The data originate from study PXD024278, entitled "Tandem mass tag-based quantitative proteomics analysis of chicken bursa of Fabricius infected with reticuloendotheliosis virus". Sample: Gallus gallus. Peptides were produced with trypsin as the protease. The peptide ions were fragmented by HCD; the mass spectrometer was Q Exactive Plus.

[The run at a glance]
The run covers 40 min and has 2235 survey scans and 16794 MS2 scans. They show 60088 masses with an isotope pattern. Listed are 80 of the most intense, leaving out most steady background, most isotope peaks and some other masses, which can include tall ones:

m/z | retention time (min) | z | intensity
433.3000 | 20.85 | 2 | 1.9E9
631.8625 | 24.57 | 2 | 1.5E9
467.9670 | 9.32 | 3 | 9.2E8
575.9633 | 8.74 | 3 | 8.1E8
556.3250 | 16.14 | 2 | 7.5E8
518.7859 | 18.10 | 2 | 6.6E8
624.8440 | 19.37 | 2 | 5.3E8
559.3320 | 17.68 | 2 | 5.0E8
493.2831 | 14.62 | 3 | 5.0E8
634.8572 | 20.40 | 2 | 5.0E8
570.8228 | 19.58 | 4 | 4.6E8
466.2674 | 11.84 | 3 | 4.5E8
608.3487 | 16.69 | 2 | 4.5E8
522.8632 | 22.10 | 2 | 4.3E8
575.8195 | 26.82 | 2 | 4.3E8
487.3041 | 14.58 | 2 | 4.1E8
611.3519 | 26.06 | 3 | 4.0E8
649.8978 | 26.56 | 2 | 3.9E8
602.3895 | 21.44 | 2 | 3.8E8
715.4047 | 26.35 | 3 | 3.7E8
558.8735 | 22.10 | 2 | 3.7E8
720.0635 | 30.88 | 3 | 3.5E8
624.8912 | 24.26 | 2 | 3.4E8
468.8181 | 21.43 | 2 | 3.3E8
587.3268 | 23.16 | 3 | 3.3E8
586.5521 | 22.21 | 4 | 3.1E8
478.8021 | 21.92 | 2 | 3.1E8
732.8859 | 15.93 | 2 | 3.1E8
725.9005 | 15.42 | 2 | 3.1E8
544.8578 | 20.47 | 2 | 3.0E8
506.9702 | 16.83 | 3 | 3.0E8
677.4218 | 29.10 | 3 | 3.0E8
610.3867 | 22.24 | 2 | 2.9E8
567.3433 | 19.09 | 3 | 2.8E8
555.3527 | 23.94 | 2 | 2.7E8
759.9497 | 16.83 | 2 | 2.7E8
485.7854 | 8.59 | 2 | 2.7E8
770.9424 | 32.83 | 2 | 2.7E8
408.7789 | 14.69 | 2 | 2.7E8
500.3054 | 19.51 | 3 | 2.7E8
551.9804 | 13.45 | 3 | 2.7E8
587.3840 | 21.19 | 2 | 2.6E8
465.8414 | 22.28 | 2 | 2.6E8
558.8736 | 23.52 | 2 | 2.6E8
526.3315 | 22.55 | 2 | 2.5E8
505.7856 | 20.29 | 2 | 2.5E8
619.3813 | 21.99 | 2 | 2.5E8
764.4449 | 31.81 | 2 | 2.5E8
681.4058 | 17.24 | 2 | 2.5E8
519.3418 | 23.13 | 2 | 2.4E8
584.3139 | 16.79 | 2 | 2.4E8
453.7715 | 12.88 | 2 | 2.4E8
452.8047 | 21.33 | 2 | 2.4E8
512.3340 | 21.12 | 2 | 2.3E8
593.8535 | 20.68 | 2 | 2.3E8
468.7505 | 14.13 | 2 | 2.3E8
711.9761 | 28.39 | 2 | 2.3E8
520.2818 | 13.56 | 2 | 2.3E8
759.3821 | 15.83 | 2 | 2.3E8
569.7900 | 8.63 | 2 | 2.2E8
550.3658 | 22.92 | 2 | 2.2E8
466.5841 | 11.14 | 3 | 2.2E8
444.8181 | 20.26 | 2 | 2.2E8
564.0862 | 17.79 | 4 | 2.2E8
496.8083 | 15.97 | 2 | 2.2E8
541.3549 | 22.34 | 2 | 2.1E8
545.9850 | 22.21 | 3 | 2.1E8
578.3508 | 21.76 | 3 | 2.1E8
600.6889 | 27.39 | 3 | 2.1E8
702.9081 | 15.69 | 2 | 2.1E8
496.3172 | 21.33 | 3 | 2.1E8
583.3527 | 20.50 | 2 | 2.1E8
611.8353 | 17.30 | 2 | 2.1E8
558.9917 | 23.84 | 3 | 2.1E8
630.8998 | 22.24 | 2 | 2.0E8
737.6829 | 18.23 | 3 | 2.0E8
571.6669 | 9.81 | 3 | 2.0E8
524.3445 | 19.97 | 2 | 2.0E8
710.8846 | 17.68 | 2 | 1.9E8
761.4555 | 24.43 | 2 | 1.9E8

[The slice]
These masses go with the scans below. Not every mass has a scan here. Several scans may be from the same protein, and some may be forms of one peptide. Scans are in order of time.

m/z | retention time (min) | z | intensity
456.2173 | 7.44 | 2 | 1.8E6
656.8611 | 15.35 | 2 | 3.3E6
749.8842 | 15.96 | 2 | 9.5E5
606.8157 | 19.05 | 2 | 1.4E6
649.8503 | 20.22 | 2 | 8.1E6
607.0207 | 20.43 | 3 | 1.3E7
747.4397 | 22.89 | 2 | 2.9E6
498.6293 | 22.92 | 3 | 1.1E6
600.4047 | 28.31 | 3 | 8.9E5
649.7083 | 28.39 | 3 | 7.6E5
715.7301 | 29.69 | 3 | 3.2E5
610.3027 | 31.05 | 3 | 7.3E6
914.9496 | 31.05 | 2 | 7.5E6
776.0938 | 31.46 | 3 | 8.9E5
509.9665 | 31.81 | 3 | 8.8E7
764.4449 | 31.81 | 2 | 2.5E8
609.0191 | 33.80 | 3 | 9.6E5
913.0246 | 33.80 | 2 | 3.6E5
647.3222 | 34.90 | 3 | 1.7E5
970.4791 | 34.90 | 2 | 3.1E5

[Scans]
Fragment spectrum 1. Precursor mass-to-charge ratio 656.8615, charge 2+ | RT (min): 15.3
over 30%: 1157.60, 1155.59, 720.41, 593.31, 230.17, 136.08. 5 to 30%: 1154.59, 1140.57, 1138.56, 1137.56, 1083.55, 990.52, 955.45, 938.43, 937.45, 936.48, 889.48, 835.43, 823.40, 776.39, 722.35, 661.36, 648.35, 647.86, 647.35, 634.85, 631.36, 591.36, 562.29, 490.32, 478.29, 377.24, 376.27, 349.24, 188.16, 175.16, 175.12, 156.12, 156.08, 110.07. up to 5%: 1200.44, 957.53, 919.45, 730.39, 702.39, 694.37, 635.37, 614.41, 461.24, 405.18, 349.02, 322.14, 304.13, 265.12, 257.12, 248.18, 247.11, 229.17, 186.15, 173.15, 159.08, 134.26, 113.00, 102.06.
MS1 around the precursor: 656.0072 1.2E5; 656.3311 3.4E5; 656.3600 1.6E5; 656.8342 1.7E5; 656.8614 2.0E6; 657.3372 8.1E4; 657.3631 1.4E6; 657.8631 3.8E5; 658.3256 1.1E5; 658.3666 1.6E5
Fragment matches: 376.27 = y1; 490.32 = y2; 591.36 = y3; 720.41 = y4; 835.43 = y5; 936.48 = y6; 377.24 = b1; 478.29 = b2; 593.31 = b3; 722.35 = b4; 823.40 = b5; 937.45 = b6; 702.39 = y4-18; 349.24 = a1; 647.86 = precursor-18^2+; 648.35 = precursor-17^2+; 102.06 = imm E; 230.17 = whole tag
Matches:
  (tmt)-FTDETNK(tmt) - 99%
From: Mitochondrial ribosomal protein L1 (MRPL1, A0A8V0XS57)

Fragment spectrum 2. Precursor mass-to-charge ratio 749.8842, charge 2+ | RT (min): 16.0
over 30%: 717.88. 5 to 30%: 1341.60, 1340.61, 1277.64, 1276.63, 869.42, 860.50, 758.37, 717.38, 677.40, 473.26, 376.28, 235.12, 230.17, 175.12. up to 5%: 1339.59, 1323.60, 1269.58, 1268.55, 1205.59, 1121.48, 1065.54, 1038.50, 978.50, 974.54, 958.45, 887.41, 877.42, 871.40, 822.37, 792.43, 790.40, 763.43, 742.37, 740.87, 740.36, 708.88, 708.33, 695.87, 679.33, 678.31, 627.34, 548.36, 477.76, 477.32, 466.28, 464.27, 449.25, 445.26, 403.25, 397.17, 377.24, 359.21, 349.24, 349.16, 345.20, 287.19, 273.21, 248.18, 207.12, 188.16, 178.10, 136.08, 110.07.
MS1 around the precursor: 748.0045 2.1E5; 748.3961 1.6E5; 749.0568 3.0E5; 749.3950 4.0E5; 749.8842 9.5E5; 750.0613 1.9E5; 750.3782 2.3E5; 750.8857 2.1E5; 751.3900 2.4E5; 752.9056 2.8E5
Fragment matches: 376.28 = y1; 477.32 = y2; 548.36 = y3; 677.40 = y4; 792.43 = y5; 978.50 = y6; 1065.54 = y7; 287.19 = b1; 822.37 = b5; 758.37 = b5-64; 887.41 = b6-64; 958.45 = b7-64; 717.88 = precursor-64^2+; 740.87 = precursor-18^2+; 230.17 = whole tag
Matches:
  (tmt)-GM(ox)SWDEATK(tmt) - 90%
From: Protein strawberry notch homolog 1 (SBNO1, Q5F371)
Another precursor seems to contribute: (tmt)-FSYYSQSGSSR (2+), giving 175.12 = y1; 464.27 = b2; 627.34 = b3; 790.40 = b4; 877.42 = b5; 1121.48 = y10; 1323.60 = b10

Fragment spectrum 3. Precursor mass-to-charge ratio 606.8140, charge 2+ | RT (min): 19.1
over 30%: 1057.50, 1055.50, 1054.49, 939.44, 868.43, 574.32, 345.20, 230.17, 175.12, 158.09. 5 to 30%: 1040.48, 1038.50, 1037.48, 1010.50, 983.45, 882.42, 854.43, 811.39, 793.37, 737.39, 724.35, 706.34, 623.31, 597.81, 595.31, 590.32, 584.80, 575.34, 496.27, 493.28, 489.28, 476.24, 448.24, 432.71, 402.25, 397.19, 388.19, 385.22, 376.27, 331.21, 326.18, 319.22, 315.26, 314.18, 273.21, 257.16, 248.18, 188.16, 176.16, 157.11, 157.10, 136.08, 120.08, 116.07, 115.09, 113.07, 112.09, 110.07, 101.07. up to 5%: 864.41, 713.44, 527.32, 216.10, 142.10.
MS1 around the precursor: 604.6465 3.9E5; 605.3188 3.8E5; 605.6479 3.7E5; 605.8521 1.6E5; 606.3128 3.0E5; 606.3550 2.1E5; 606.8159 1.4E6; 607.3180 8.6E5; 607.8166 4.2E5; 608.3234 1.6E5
Fragment matches: 175.12 = y1; 331.21 = y3; 402.25 = y4; 489.28 = y5; 590.32 = y6; 737.39 = y7; 868.43 = y8; 345.20 = b1; 476.24 = b2; 623.31 = b3; 724.35 = b4; 811.39 = b5; 882.42 = b6; 939.44 = b7; 1038.50 = b8; 157.11 = y1-18; 158.09 = y1-17; 257.16 = y2-17; 314.18 = y3-17; 385.22 = y4-17; 706.34 = b4-18; 793.37 = b5-18; 864.41 = b6-18; 448.24 = a2; 595.31 = a3; 854.43 = a6; 597.81 = precursor-18^2+; 157.10 = internal GV; 216.10 = internal SAG; 112.09 = imm R-17; 120.08 = imm F; 230.17 = whole tag
Matches:
  (tmt)-DMFTSAGVR - 99%
From: tRNA nucleotidyl transferase 1 (TRNT1, A0A1D5P668)

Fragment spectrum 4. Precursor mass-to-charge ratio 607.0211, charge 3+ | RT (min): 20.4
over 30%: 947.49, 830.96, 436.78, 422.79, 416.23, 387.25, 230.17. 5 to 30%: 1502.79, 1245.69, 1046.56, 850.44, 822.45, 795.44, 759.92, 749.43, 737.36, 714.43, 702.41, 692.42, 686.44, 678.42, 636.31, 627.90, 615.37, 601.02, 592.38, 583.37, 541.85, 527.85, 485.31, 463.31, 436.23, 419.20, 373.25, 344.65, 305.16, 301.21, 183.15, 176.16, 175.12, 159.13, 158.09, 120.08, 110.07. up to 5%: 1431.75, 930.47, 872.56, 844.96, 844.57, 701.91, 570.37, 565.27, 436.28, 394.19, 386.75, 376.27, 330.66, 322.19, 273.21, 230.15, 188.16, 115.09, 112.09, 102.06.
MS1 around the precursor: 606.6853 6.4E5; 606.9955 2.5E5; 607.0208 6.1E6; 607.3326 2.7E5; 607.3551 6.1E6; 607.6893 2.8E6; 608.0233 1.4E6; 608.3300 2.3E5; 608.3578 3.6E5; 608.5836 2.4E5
Fragment matches: 175.12 = y1; 322.19 = y2; 436.23 = y3; 565.27 = y4; 636.31 = y5; 737.36 = y6; 850.44 = y7; 947.49 = y8; 1046.56 = y9; 702.41 = y10^2+; 759.92 = y11^2+; 301.21 = b1; 416.23 = b2; 387.25 = b3^2+; 872.56 = b4; 436.78 = b4^2+; 485.31 = b5^2+; 541.85 = b6^2+; 592.38 = b7^2+; 627.90 = b8^2+; 692.42 = b9^2+; 749.43 = b10^2+; 158.09 = y1-17; 305.16 = y2-17; 419.20 = y3-17; 930.47 = y8-17; 583.37 = b7-18^2+; 273.21 = a1; 844.57 = a4; 601.02 = precursor-18^3+; 102.06 = imm E; 112.09 = imm R-17; 120.08 = imm F; 230.17 = whole tag
Matches:
  (tmt)-ADK(tmt)VPITAENFR - 99%
From: Peptidyl-prolyl cis-trans isomerase (D0EKR3)

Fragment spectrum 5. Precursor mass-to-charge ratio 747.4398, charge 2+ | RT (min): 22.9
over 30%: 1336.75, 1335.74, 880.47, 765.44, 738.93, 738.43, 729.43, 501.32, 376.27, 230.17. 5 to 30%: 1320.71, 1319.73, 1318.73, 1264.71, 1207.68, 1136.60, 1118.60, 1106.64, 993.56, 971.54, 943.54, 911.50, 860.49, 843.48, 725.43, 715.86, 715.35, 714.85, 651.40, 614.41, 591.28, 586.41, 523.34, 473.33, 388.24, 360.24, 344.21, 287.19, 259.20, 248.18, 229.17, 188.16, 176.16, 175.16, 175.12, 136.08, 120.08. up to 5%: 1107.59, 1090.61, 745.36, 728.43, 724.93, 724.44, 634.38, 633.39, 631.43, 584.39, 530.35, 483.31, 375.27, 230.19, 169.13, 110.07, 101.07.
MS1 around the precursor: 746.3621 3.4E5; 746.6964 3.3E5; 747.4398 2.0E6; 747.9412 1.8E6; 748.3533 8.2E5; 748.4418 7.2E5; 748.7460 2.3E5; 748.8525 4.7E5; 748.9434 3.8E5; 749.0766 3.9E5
Fragment matches: 376.27 = y1; 523.34 = y2; 651.40 = y3; 765.44 = y4; 880.47 = y5; 993.56 = y6; 1106.64 = y7; 1207.68 = y8; 287.19 = b1; 388.24 = b2; 501.32 = b3; 614.41 = b4; 729.43 = b5; 843.48 = b6; 971.54 = b7; 1118.60 = b8; 633.39 = y3-18; 634.38 = y3-17; 483.31 = b3-18; 259.20 = a1; 360.24 = a2; 473.33 = a3; 586.41 = a4; 943.54 = a7; 1090.61 = a8; 738.43 = precursor-18^2+; 738.93 = precursor-17^2+; 101.07 = imm Q; 120.08 = imm F; 230.17 = whole tag
Matches:
  (tmt)-GTLIDNQFK(tmt) - 99%
From: STING ER exit protein (STEEP1, E1BYZ0)

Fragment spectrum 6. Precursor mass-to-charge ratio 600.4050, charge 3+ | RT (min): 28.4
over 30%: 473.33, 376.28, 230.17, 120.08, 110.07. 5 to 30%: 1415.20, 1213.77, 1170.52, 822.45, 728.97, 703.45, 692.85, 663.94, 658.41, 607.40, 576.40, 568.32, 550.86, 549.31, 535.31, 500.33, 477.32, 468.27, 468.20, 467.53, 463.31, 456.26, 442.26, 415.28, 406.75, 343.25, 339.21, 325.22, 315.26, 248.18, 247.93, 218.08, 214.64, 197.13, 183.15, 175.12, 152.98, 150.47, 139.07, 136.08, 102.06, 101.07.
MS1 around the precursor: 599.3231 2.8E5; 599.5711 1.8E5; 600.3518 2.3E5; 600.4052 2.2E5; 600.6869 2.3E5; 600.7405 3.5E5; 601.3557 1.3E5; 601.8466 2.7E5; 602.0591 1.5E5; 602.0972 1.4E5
Fragment matches: 376.28 = y1; 473.33 = y2; 343.25 = b1; 415.28 = b3^2+; 500.33 = b5^2+; 550.86 = b6^2+; 607.40 = b7^2+; 663.94 = b8^2+; 463.31 = b4-17^2+; 703.45 = b9-18^2+; 315.26 = a1; 102.06 = imm E; 230.17 = whole tag
Matches:
  (tmt)-IK(tmt)ELGTLIPK(tmt) - 99%
From: Melanocyte inducing transcription factor (MITF, A0A3Q2U6P0)

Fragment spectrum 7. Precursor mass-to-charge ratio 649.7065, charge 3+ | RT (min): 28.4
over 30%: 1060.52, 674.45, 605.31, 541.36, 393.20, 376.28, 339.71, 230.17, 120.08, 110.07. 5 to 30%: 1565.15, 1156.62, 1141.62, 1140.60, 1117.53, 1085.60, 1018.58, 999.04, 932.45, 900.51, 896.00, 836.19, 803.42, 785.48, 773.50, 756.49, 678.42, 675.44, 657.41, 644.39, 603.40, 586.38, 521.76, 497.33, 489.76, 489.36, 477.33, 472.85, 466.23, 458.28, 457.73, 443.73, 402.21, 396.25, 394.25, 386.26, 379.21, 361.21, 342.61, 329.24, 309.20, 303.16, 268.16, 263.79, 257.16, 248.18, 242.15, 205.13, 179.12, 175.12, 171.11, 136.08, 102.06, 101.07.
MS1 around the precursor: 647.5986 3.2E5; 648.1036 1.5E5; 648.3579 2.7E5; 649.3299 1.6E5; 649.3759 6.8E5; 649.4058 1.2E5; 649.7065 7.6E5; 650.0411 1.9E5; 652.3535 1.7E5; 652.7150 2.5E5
Fragment matches: 376.28 = y1; 489.36 = y2; 603.40 = y3; 674.45 = y4; 773.50 = y5; 458.28 = b2; 605.31 = b3; 803.42 = b5; 932.45 = b6; 1060.52 = b7; 586.38 = y3-17; 657.41 = y4-17; 756.49 = y5-17; 101.07 = imm Q; 102.06 = imm E; 230.17 = whole tag
Matches:
  (tmt)-LDM(ox)PTEQIVANLK(tmt) picked at isotope +1 - 99%
From: Mitochondrial ribosomal protein L1 (MRPL1, A0A8V0XS57)

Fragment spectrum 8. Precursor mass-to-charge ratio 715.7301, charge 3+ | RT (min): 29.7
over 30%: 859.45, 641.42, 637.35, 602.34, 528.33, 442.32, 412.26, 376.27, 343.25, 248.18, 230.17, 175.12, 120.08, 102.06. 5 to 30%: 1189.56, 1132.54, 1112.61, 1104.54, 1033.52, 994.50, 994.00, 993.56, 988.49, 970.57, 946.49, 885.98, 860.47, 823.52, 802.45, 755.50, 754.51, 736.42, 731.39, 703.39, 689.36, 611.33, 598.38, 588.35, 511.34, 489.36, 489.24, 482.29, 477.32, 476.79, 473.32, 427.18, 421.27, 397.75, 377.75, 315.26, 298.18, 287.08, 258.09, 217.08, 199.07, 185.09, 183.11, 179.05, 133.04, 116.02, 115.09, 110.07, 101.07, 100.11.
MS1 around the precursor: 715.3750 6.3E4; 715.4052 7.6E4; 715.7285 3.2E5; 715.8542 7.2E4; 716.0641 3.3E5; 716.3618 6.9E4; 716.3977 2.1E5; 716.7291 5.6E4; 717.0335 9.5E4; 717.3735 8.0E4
Fragment matches: 175.12 = y1; 489.24 = y4; 689.36 = y6; 802.45 = y7; 859.45 = y8; 946.49 = y9; 1033.52 = y10; 1104.54 = y11; 528.33 = b3; 641.42 = b4; 754.51 = b5; 970.57 = b7; 823.52 = b6-18; 101.07 = imm Q; 102.06 = imm E; 230.17 = whole tag
Matches:
  (tmt)-NIAIISEAASSGISLQADR - 98%
From: Protein strawberry notch homolog 1 (SBNO1, Q5F371)

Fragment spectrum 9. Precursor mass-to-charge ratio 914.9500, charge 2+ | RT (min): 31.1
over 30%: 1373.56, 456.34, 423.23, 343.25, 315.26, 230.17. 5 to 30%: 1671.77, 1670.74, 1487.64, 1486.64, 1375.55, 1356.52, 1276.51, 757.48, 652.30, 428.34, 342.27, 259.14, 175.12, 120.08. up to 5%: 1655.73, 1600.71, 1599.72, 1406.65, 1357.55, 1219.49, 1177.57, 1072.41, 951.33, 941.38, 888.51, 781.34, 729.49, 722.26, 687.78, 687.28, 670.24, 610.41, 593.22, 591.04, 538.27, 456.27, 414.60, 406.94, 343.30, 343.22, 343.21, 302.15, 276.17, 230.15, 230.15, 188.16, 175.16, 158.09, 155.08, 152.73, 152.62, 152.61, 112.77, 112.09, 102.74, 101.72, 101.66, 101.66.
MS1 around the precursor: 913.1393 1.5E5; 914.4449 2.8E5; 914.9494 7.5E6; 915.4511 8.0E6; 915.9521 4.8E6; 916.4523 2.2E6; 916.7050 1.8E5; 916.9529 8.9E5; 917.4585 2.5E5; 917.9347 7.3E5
Fragment matches: 175.12 = y1; 276.17 = y2; 423.23 = y3; 538.27 = y4; 652.30 = y6; 781.34 = y7; 941.38 = y8; 1072.41 = y9; 1219.49 = y10; 1276.51 = y11; 1373.56 = y12; 687.28 = y12^2+; 1486.64 = y13; 343.25 = b1; 456.34 = b2; 610.41 = b4; 757.48 = b5; 888.51 = b6; 1406.65 = b11; 158.09 = y1-17; 259.14 = y2-17; 1356.52 = y12-17; 315.26 = a1; 428.34 = a2; 155.08 = internal PG; 302.15 = internal PGF; 722.26 = internal PGFMC(cam)Q(deam); 112.09 = imm R-17; 120.08 = imm F; 230.17 = whole tag; 687.78 = y12^2+ 13C; 1487.64 = y13 13C
Matches:
  (tmt)-IIPGFMC(cam)Q(deam)GGDFTR - 99%
From: Peptidyl-prolyl cis-trans isomerase (D0EKR3)

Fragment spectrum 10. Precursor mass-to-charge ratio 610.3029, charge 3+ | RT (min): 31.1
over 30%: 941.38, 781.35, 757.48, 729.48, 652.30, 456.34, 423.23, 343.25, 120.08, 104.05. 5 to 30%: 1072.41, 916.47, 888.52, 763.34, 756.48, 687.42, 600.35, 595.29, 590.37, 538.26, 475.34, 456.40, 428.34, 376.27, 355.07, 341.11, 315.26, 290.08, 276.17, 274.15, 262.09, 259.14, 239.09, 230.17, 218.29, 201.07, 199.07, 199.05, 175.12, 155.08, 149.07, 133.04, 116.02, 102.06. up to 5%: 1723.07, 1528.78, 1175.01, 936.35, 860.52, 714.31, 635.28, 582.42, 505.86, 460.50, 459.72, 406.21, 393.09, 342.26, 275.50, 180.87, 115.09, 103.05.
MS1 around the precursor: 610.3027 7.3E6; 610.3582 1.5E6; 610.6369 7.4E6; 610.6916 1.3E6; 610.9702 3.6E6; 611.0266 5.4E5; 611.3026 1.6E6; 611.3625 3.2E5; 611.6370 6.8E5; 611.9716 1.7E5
The same neutral mass as scan 9, in a different charge state and at about the same time. Recurring here: scan 9's y1, y2, y3, y4, y6, y7, y8 and y9.
Fragment matches: 175.12 = y1; 276.17 = y2; 423.23 = y3; 538.26 = y4; 595.29 = y5; 652.30 = y6; 781.35 = y7; 941.38 = y8; 1072.41 = y9; 343.25 = b1; 456.34 = b2; 757.48 = b5; 888.52 = b6; 259.14 = y2-17; 406.21 = y3-17; 635.28 = y6-17; 763.34 = y7-18; 315.26 = a1; 428.34 = a2; 729.48 = a5; 155.08 = internal PG; 262.09 = internal C(cam)Q(deam)-28; 290.08 = internal C(cam)Q(deam); 104.05 = imm M; 120.08 = imm F; 133.04 = imm C(cam); 230.17 = whole tag
Matches:
  (tmt)-IIPGFMC(cam)Q(deam)GGDFTR - 99%
From: Peptidyl-prolyl cis-trans isomerase (D0EKR3)

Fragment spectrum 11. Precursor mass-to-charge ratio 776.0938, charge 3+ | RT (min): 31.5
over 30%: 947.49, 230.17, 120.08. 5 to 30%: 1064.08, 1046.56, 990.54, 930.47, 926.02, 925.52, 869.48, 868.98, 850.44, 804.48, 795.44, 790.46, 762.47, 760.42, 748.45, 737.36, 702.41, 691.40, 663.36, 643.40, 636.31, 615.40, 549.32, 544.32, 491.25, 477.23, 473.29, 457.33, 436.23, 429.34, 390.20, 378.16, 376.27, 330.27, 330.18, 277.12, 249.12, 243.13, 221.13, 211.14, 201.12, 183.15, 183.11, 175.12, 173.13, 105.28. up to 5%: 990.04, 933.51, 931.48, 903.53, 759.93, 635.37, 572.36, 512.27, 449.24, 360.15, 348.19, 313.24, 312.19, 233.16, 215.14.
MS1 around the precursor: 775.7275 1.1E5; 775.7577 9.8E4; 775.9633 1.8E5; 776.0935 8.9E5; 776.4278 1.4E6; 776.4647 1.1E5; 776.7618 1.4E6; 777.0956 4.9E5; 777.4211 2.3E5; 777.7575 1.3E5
Compared with scan 4, this peptide measures about 507.22 Da heavier. Recurring here: scan 4's y3, y5, y6, y7, y8, y9, y10^2+ and y11^2+.
Fragment matches: 175.12 = y1; 436.23 = y3; 636.31 = y5; 737.36 = y6; 850.44 = y7; 947.49 = y8; 1046.56 = y9; 702.41 = y10^2+; 759.93 = y11^2+; 795.44 = y12^2+; 868.98 = y13^2+; 925.52 = y14^2+; 990.04 = y15^2+; 201.12 = b2; 348.19 = b3; 477.23 = b4; 930.47 = y8-17; 183.11 = b2-18; 330.18 = b3-18; 173.13 = a2; 449.24 = a4; 183.15 = internal PI-28; 211.14 = internal PI; 215.14 = internal IT; 221.13 = internal TF-28; 243.13 = internal EL; 249.12 = internal TF; 277.12 = internal FE; 312.19 = internal PIT; 360.15 = internal TFE-18; 378.16 = internal TFE; 390.20 = internal FEL; 429.34 = internal K(tmt)V-28; 457.33 = internal K(tmt)V; 473.29 = internal DK(tmt); 491.25 = internal TFEL; 544.32 = internal ADK(tmt); 572.36 = internal DK(tmt)V; 643.40 = internal ADK(tmt)V; 691.40 = internal FADK(tmt); 120.08 = imm F; 230.17 = whole tag; 869.48 = y13^2+ 13C; 926.02 = y14^2+ 13C; 990.54 = y15^2+ 13C
Matches:
  VTFELFADK(tmt)VPITAENFR - 99%
From: Peptidyl-prolyl cis-trans isomerase (D0EKR3)

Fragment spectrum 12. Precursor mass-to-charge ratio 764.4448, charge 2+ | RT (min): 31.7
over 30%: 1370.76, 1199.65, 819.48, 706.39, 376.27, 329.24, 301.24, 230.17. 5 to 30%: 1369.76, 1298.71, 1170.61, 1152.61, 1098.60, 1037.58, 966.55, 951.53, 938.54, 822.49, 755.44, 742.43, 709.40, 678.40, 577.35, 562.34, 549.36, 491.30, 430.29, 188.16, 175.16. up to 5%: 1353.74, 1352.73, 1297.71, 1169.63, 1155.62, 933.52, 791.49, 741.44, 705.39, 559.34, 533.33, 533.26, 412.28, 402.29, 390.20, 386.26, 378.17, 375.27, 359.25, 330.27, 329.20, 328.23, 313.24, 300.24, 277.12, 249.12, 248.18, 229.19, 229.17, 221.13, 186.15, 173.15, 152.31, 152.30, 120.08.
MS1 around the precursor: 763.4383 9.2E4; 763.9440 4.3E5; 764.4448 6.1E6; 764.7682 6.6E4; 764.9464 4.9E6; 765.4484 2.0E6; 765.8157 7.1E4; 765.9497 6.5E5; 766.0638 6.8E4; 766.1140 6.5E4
Fragment matches: 376.27 = y1; 491.30 = y2; 562.34 = y3; 709.40 = y4; 822.49 = y5; 951.53 = y6; 1098.60 = y7; 1199.65 = y8; 329.24 = b1; 430.29 = b2; 577.35 = b3; 706.39 = b4; 819.48 = b5; 966.55 = b6; 1037.58 = b7; 1152.61 = b8; 359.25 = y1-17; 933.52 = y6-18; 412.28 = b2-18; 559.34 = b3-18; 301.24 = a1; 402.29 = a2; 549.36 = a3; 678.40 = a4; 791.49 = a5; 755.44 = precursor-18^2+; 221.13 = internal TF-28; 249.12 = internal TF; 277.12 = internal FE; 378.17 = internal TFE; 390.20 = internal FEL; 120.08 = imm F; 230.17 = whole tag
Matches:
  (tmt)-VTFELFADK(tmt) - 99%
From: Peptidyl-prolyl cis-trans isomerase (D0EKR3)

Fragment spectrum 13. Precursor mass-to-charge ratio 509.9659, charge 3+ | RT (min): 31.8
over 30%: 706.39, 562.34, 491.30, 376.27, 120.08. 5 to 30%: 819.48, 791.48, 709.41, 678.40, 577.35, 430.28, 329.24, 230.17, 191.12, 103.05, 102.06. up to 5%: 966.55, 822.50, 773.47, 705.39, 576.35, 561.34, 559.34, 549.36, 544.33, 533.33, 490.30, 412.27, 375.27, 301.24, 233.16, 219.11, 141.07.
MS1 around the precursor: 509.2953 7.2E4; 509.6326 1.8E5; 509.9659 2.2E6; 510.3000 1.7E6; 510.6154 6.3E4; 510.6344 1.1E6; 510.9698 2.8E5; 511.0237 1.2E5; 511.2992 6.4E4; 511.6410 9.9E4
The same neutral mass as scan 12, at another charge and at about the same time. Shared peaks include scan 12's b4, b5, b6, y1, y2, y3, y4 and y5.
Fragment matches: 376.27 = y1; 491.30 = y2; 562.34 = y3; 709.41 = y4; 822.50 = y5; 329.24 = b1; 430.28 = b2; 577.35 = b3; 706.39 = b4; 819.48 = b5; 966.55 = b6; 544.33 = y3-18; 412.27 = b2-18; 559.34 = b3-18; 301.24 = a1; 549.36 = a3; 678.40 = a4; 791.48 = a5; 191.12 = internal FA-28; 219.11 = internal FA; 102.06 = imm E; 120.08 = imm F; 230.17 = whole tag
Matches:
  (tmt)-VTFELFADK(tmt) - 99%
From: Peptidyl-prolyl cis-trans isomerase (D0EKR3)

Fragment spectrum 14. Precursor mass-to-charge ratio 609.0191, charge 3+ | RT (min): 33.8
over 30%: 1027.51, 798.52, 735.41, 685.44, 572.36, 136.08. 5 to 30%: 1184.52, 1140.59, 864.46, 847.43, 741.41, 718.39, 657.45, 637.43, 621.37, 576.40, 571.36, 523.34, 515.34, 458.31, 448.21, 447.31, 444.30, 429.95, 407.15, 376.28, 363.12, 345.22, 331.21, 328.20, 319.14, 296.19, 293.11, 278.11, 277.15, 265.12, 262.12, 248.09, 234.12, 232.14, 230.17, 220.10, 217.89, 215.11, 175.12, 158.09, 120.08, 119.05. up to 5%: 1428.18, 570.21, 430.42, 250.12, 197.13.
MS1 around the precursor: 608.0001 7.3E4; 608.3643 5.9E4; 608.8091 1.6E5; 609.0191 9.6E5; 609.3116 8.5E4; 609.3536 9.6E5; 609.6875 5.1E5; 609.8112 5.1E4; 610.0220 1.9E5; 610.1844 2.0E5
Fragment matches: 175.12 = y1; 232.14 = y2; 345.22 = y3; 458.31 = y4; 621.37 = y5; 735.41 = y6; 864.46 = y7; 1027.51 = y8; 1140.59 = y9; 331.21 = b1; 444.30 = b2; 515.34 = b3; 572.36 = b4; 685.44 = b5; 798.52 = b6; 158.09 = y1-17; 215.11 = y2-17; 328.20 = y3-17; 718.39 = y6-17; 847.43 = y7-17; 657.45 = a5; 250.12 = internal NY-28; 265.12 = internal YE-28; 277.15 = internal IY; 278.11 = internal NY; 293.11 = internal YE; 407.15 = internal YEN; 570.21 = internal YENY; 136.08 = imm Y; 230.17 = whole tag
Matches:
  (tmt)-TIAGIIYENYLLGR - 99%
From: Protein strawberry notch homolog 1 (SBNO1, Q5F371)

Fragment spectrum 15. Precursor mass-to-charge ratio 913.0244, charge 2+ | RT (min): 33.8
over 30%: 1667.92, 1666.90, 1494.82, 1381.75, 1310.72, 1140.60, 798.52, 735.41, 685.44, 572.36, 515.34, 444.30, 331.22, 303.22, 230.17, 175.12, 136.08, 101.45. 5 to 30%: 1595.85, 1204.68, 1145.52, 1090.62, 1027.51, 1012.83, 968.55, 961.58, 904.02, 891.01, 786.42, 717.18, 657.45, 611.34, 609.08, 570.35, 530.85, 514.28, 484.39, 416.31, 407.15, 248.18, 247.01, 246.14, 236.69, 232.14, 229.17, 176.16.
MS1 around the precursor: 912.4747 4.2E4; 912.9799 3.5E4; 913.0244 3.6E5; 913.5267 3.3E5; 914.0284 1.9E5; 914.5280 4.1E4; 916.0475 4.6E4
Same neutral mass as scan 14, at another charge and at about the same time. Recurring here: that scan's b4, b5, b6, y1, y2, y6, y8 and y9.
Fragment matches: 175.12 = y1; 232.14 = y2; 735.41 = y6; 1027.51 = y8; 1140.60 = y9; 1310.72 = y11; 1381.75 = y12; 1494.82 = y13; 331.22 = b1; 444.30 = b2; 515.34 = b3; 572.36 = b4; 685.44 = b5; 798.52 = b6; 961.58 = b7; 1090.62 = b8; 1204.68 = b9; 303.22 = a1; 416.31 = a2; 657.45 = a5; 904.02 = precursor-18^2+; 407.15 = internal YEN; 136.08 = imm Y; 230.17 = whole tag
Matches:
  (tmt)-TIAGIIYENYLLGR - 99%
From: Protein strawberry notch homolog 1 (SBNO1, Q5F371)

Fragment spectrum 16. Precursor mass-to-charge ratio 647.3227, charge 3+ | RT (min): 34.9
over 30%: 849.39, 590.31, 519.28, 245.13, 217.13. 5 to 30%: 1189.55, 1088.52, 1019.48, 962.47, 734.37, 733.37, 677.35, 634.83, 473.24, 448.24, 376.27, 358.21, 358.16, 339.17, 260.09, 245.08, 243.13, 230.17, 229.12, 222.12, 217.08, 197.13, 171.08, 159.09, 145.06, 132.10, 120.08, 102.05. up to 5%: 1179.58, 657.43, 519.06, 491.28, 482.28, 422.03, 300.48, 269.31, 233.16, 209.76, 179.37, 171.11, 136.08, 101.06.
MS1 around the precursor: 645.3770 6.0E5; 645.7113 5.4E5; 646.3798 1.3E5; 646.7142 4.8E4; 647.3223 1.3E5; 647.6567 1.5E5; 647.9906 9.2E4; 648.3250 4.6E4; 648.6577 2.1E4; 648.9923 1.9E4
Fragment matches: 132.10 = y1; 733.37 = y6; 448.24 = b2; 519.28 = b3; 590.31 = b4; 677.35 = b5; 734.37 = b6; 849.39 = b7; 962.47 = b8; 243.13 = y2-18; 358.16 = y3-18; 1088.52 = b10-18; 491.28 = a3; 145.06 = internal SG; 171.11 = internal LG; 217.08 = internal DE-28; 217.13 = internal PF-28; 229.12 = internal DL; 245.08 = internal DE; 245.13 = internal PF; 260.09 = internal SGD; 358.21 = internal PFL; 473.24 = internal PFLD; 102.05 = imm E; 120.08 = imm F; 230.17 = whole tag
Matches:
  (tmt)-SMAASGDLGSTPFLDEL - 99%
From: Cytochrome b-c1 complex subunit 2, mitochondrial (UQCRC2, A0A8V0YZL1)

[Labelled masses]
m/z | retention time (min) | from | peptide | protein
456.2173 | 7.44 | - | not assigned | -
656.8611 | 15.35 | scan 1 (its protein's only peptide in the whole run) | (tmt)-FTDETNK(tmt) | MRPL1 (rests on one peptide)
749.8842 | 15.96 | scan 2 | (tmt)-GM(ox)SWDEATK(tmt) | SBNO1
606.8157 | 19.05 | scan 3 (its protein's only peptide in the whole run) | (tmt)-DMFTSAGVR | TRNT1 (rests on one peptide)
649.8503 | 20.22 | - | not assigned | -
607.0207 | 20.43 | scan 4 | (tmt)-ADK(tmt)VPITAENFR | Peptidyl-prolyl cis-trans isomerase (D0EKR3)
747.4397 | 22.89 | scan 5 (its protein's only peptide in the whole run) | (tmt)-GTLIDNQFK(tmt) | STEEP1 (rests on one peptide)
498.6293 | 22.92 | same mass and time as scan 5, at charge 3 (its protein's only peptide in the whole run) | (tmt)-GTLIDNQFK(tmt) | STEEP1 (rests on one peptide)
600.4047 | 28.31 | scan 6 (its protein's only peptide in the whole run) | (tmt)-IK(tmt)ELGTLIPK(tmt) | MITF (rests on one peptide)
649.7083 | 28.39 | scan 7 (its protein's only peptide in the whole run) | (tmt)-LDM(ox)PTEQIVANLK(tmt) picked at isotope +1 | MRPL1 (rests on one peptide)
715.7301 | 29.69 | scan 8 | (tmt)-NIAIISEAASSGISLQADR | SBNO1
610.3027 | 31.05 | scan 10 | (tmt)-IIPGFMC(cam)Q(deam)GGDFTR | Peptidyl-prolyl cis-trans isomerase (D0EKR3)
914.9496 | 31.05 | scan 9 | (tmt)-IIPGFMC(cam)Q(deam)GGDFTR | Peptidyl-prolyl cis-trans isomerase (D0EKR3)
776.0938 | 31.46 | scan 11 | VTFELFADK(tmt)VPITAENFR | Peptidyl-prolyl cis-trans isomerase (D0EKR3)
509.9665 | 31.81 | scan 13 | (tmt)-VTFELFADK(tmt) | Peptidyl-prolyl cis-trans isomerase (D0EKR3)
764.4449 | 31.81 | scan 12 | (tmt)-VTFELFADK(tmt) | Peptidyl-prolyl cis-trans isomerase (D0EKR3)
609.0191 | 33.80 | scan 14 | (tmt)-TIAGIIYENYLLGR | SBNO1
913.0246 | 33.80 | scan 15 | (tmt)-TIAGIIYENYLLGR | SBNO1
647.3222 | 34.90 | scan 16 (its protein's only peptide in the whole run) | (tmt)-SMAASGDLGSTPFLDEL | UQCRC2 (rests on one peptide)
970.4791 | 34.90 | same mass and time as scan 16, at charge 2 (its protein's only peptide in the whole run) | (tmt)-SMAASGDLGSTPFLDEL | UQCRC2 (rests on one peptide)

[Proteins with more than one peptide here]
- Scans 1 and 7: 2 peptides of Mitochondrial ribosomal protein L1 (MRPL1, A0A8V0XS57). These scans cover residues 327-333 and 435-447 of its 515 residues.
- Scans 2, 8, 14 and 15: 3 peptides of Protein strawberry notch homolog 1 (SBNO1, Q5F371). These scans cover residues 327-340, 930-948 and 1181-1189 of its 1239 residues.
- Scans 4, 9, 10, 11, 12 and 13: 4 peptides of Peptidyl-prolyl cis-trans isomerase (D0EKR3). These scans cover residues 20-37 and 56-69 of its 165 residues.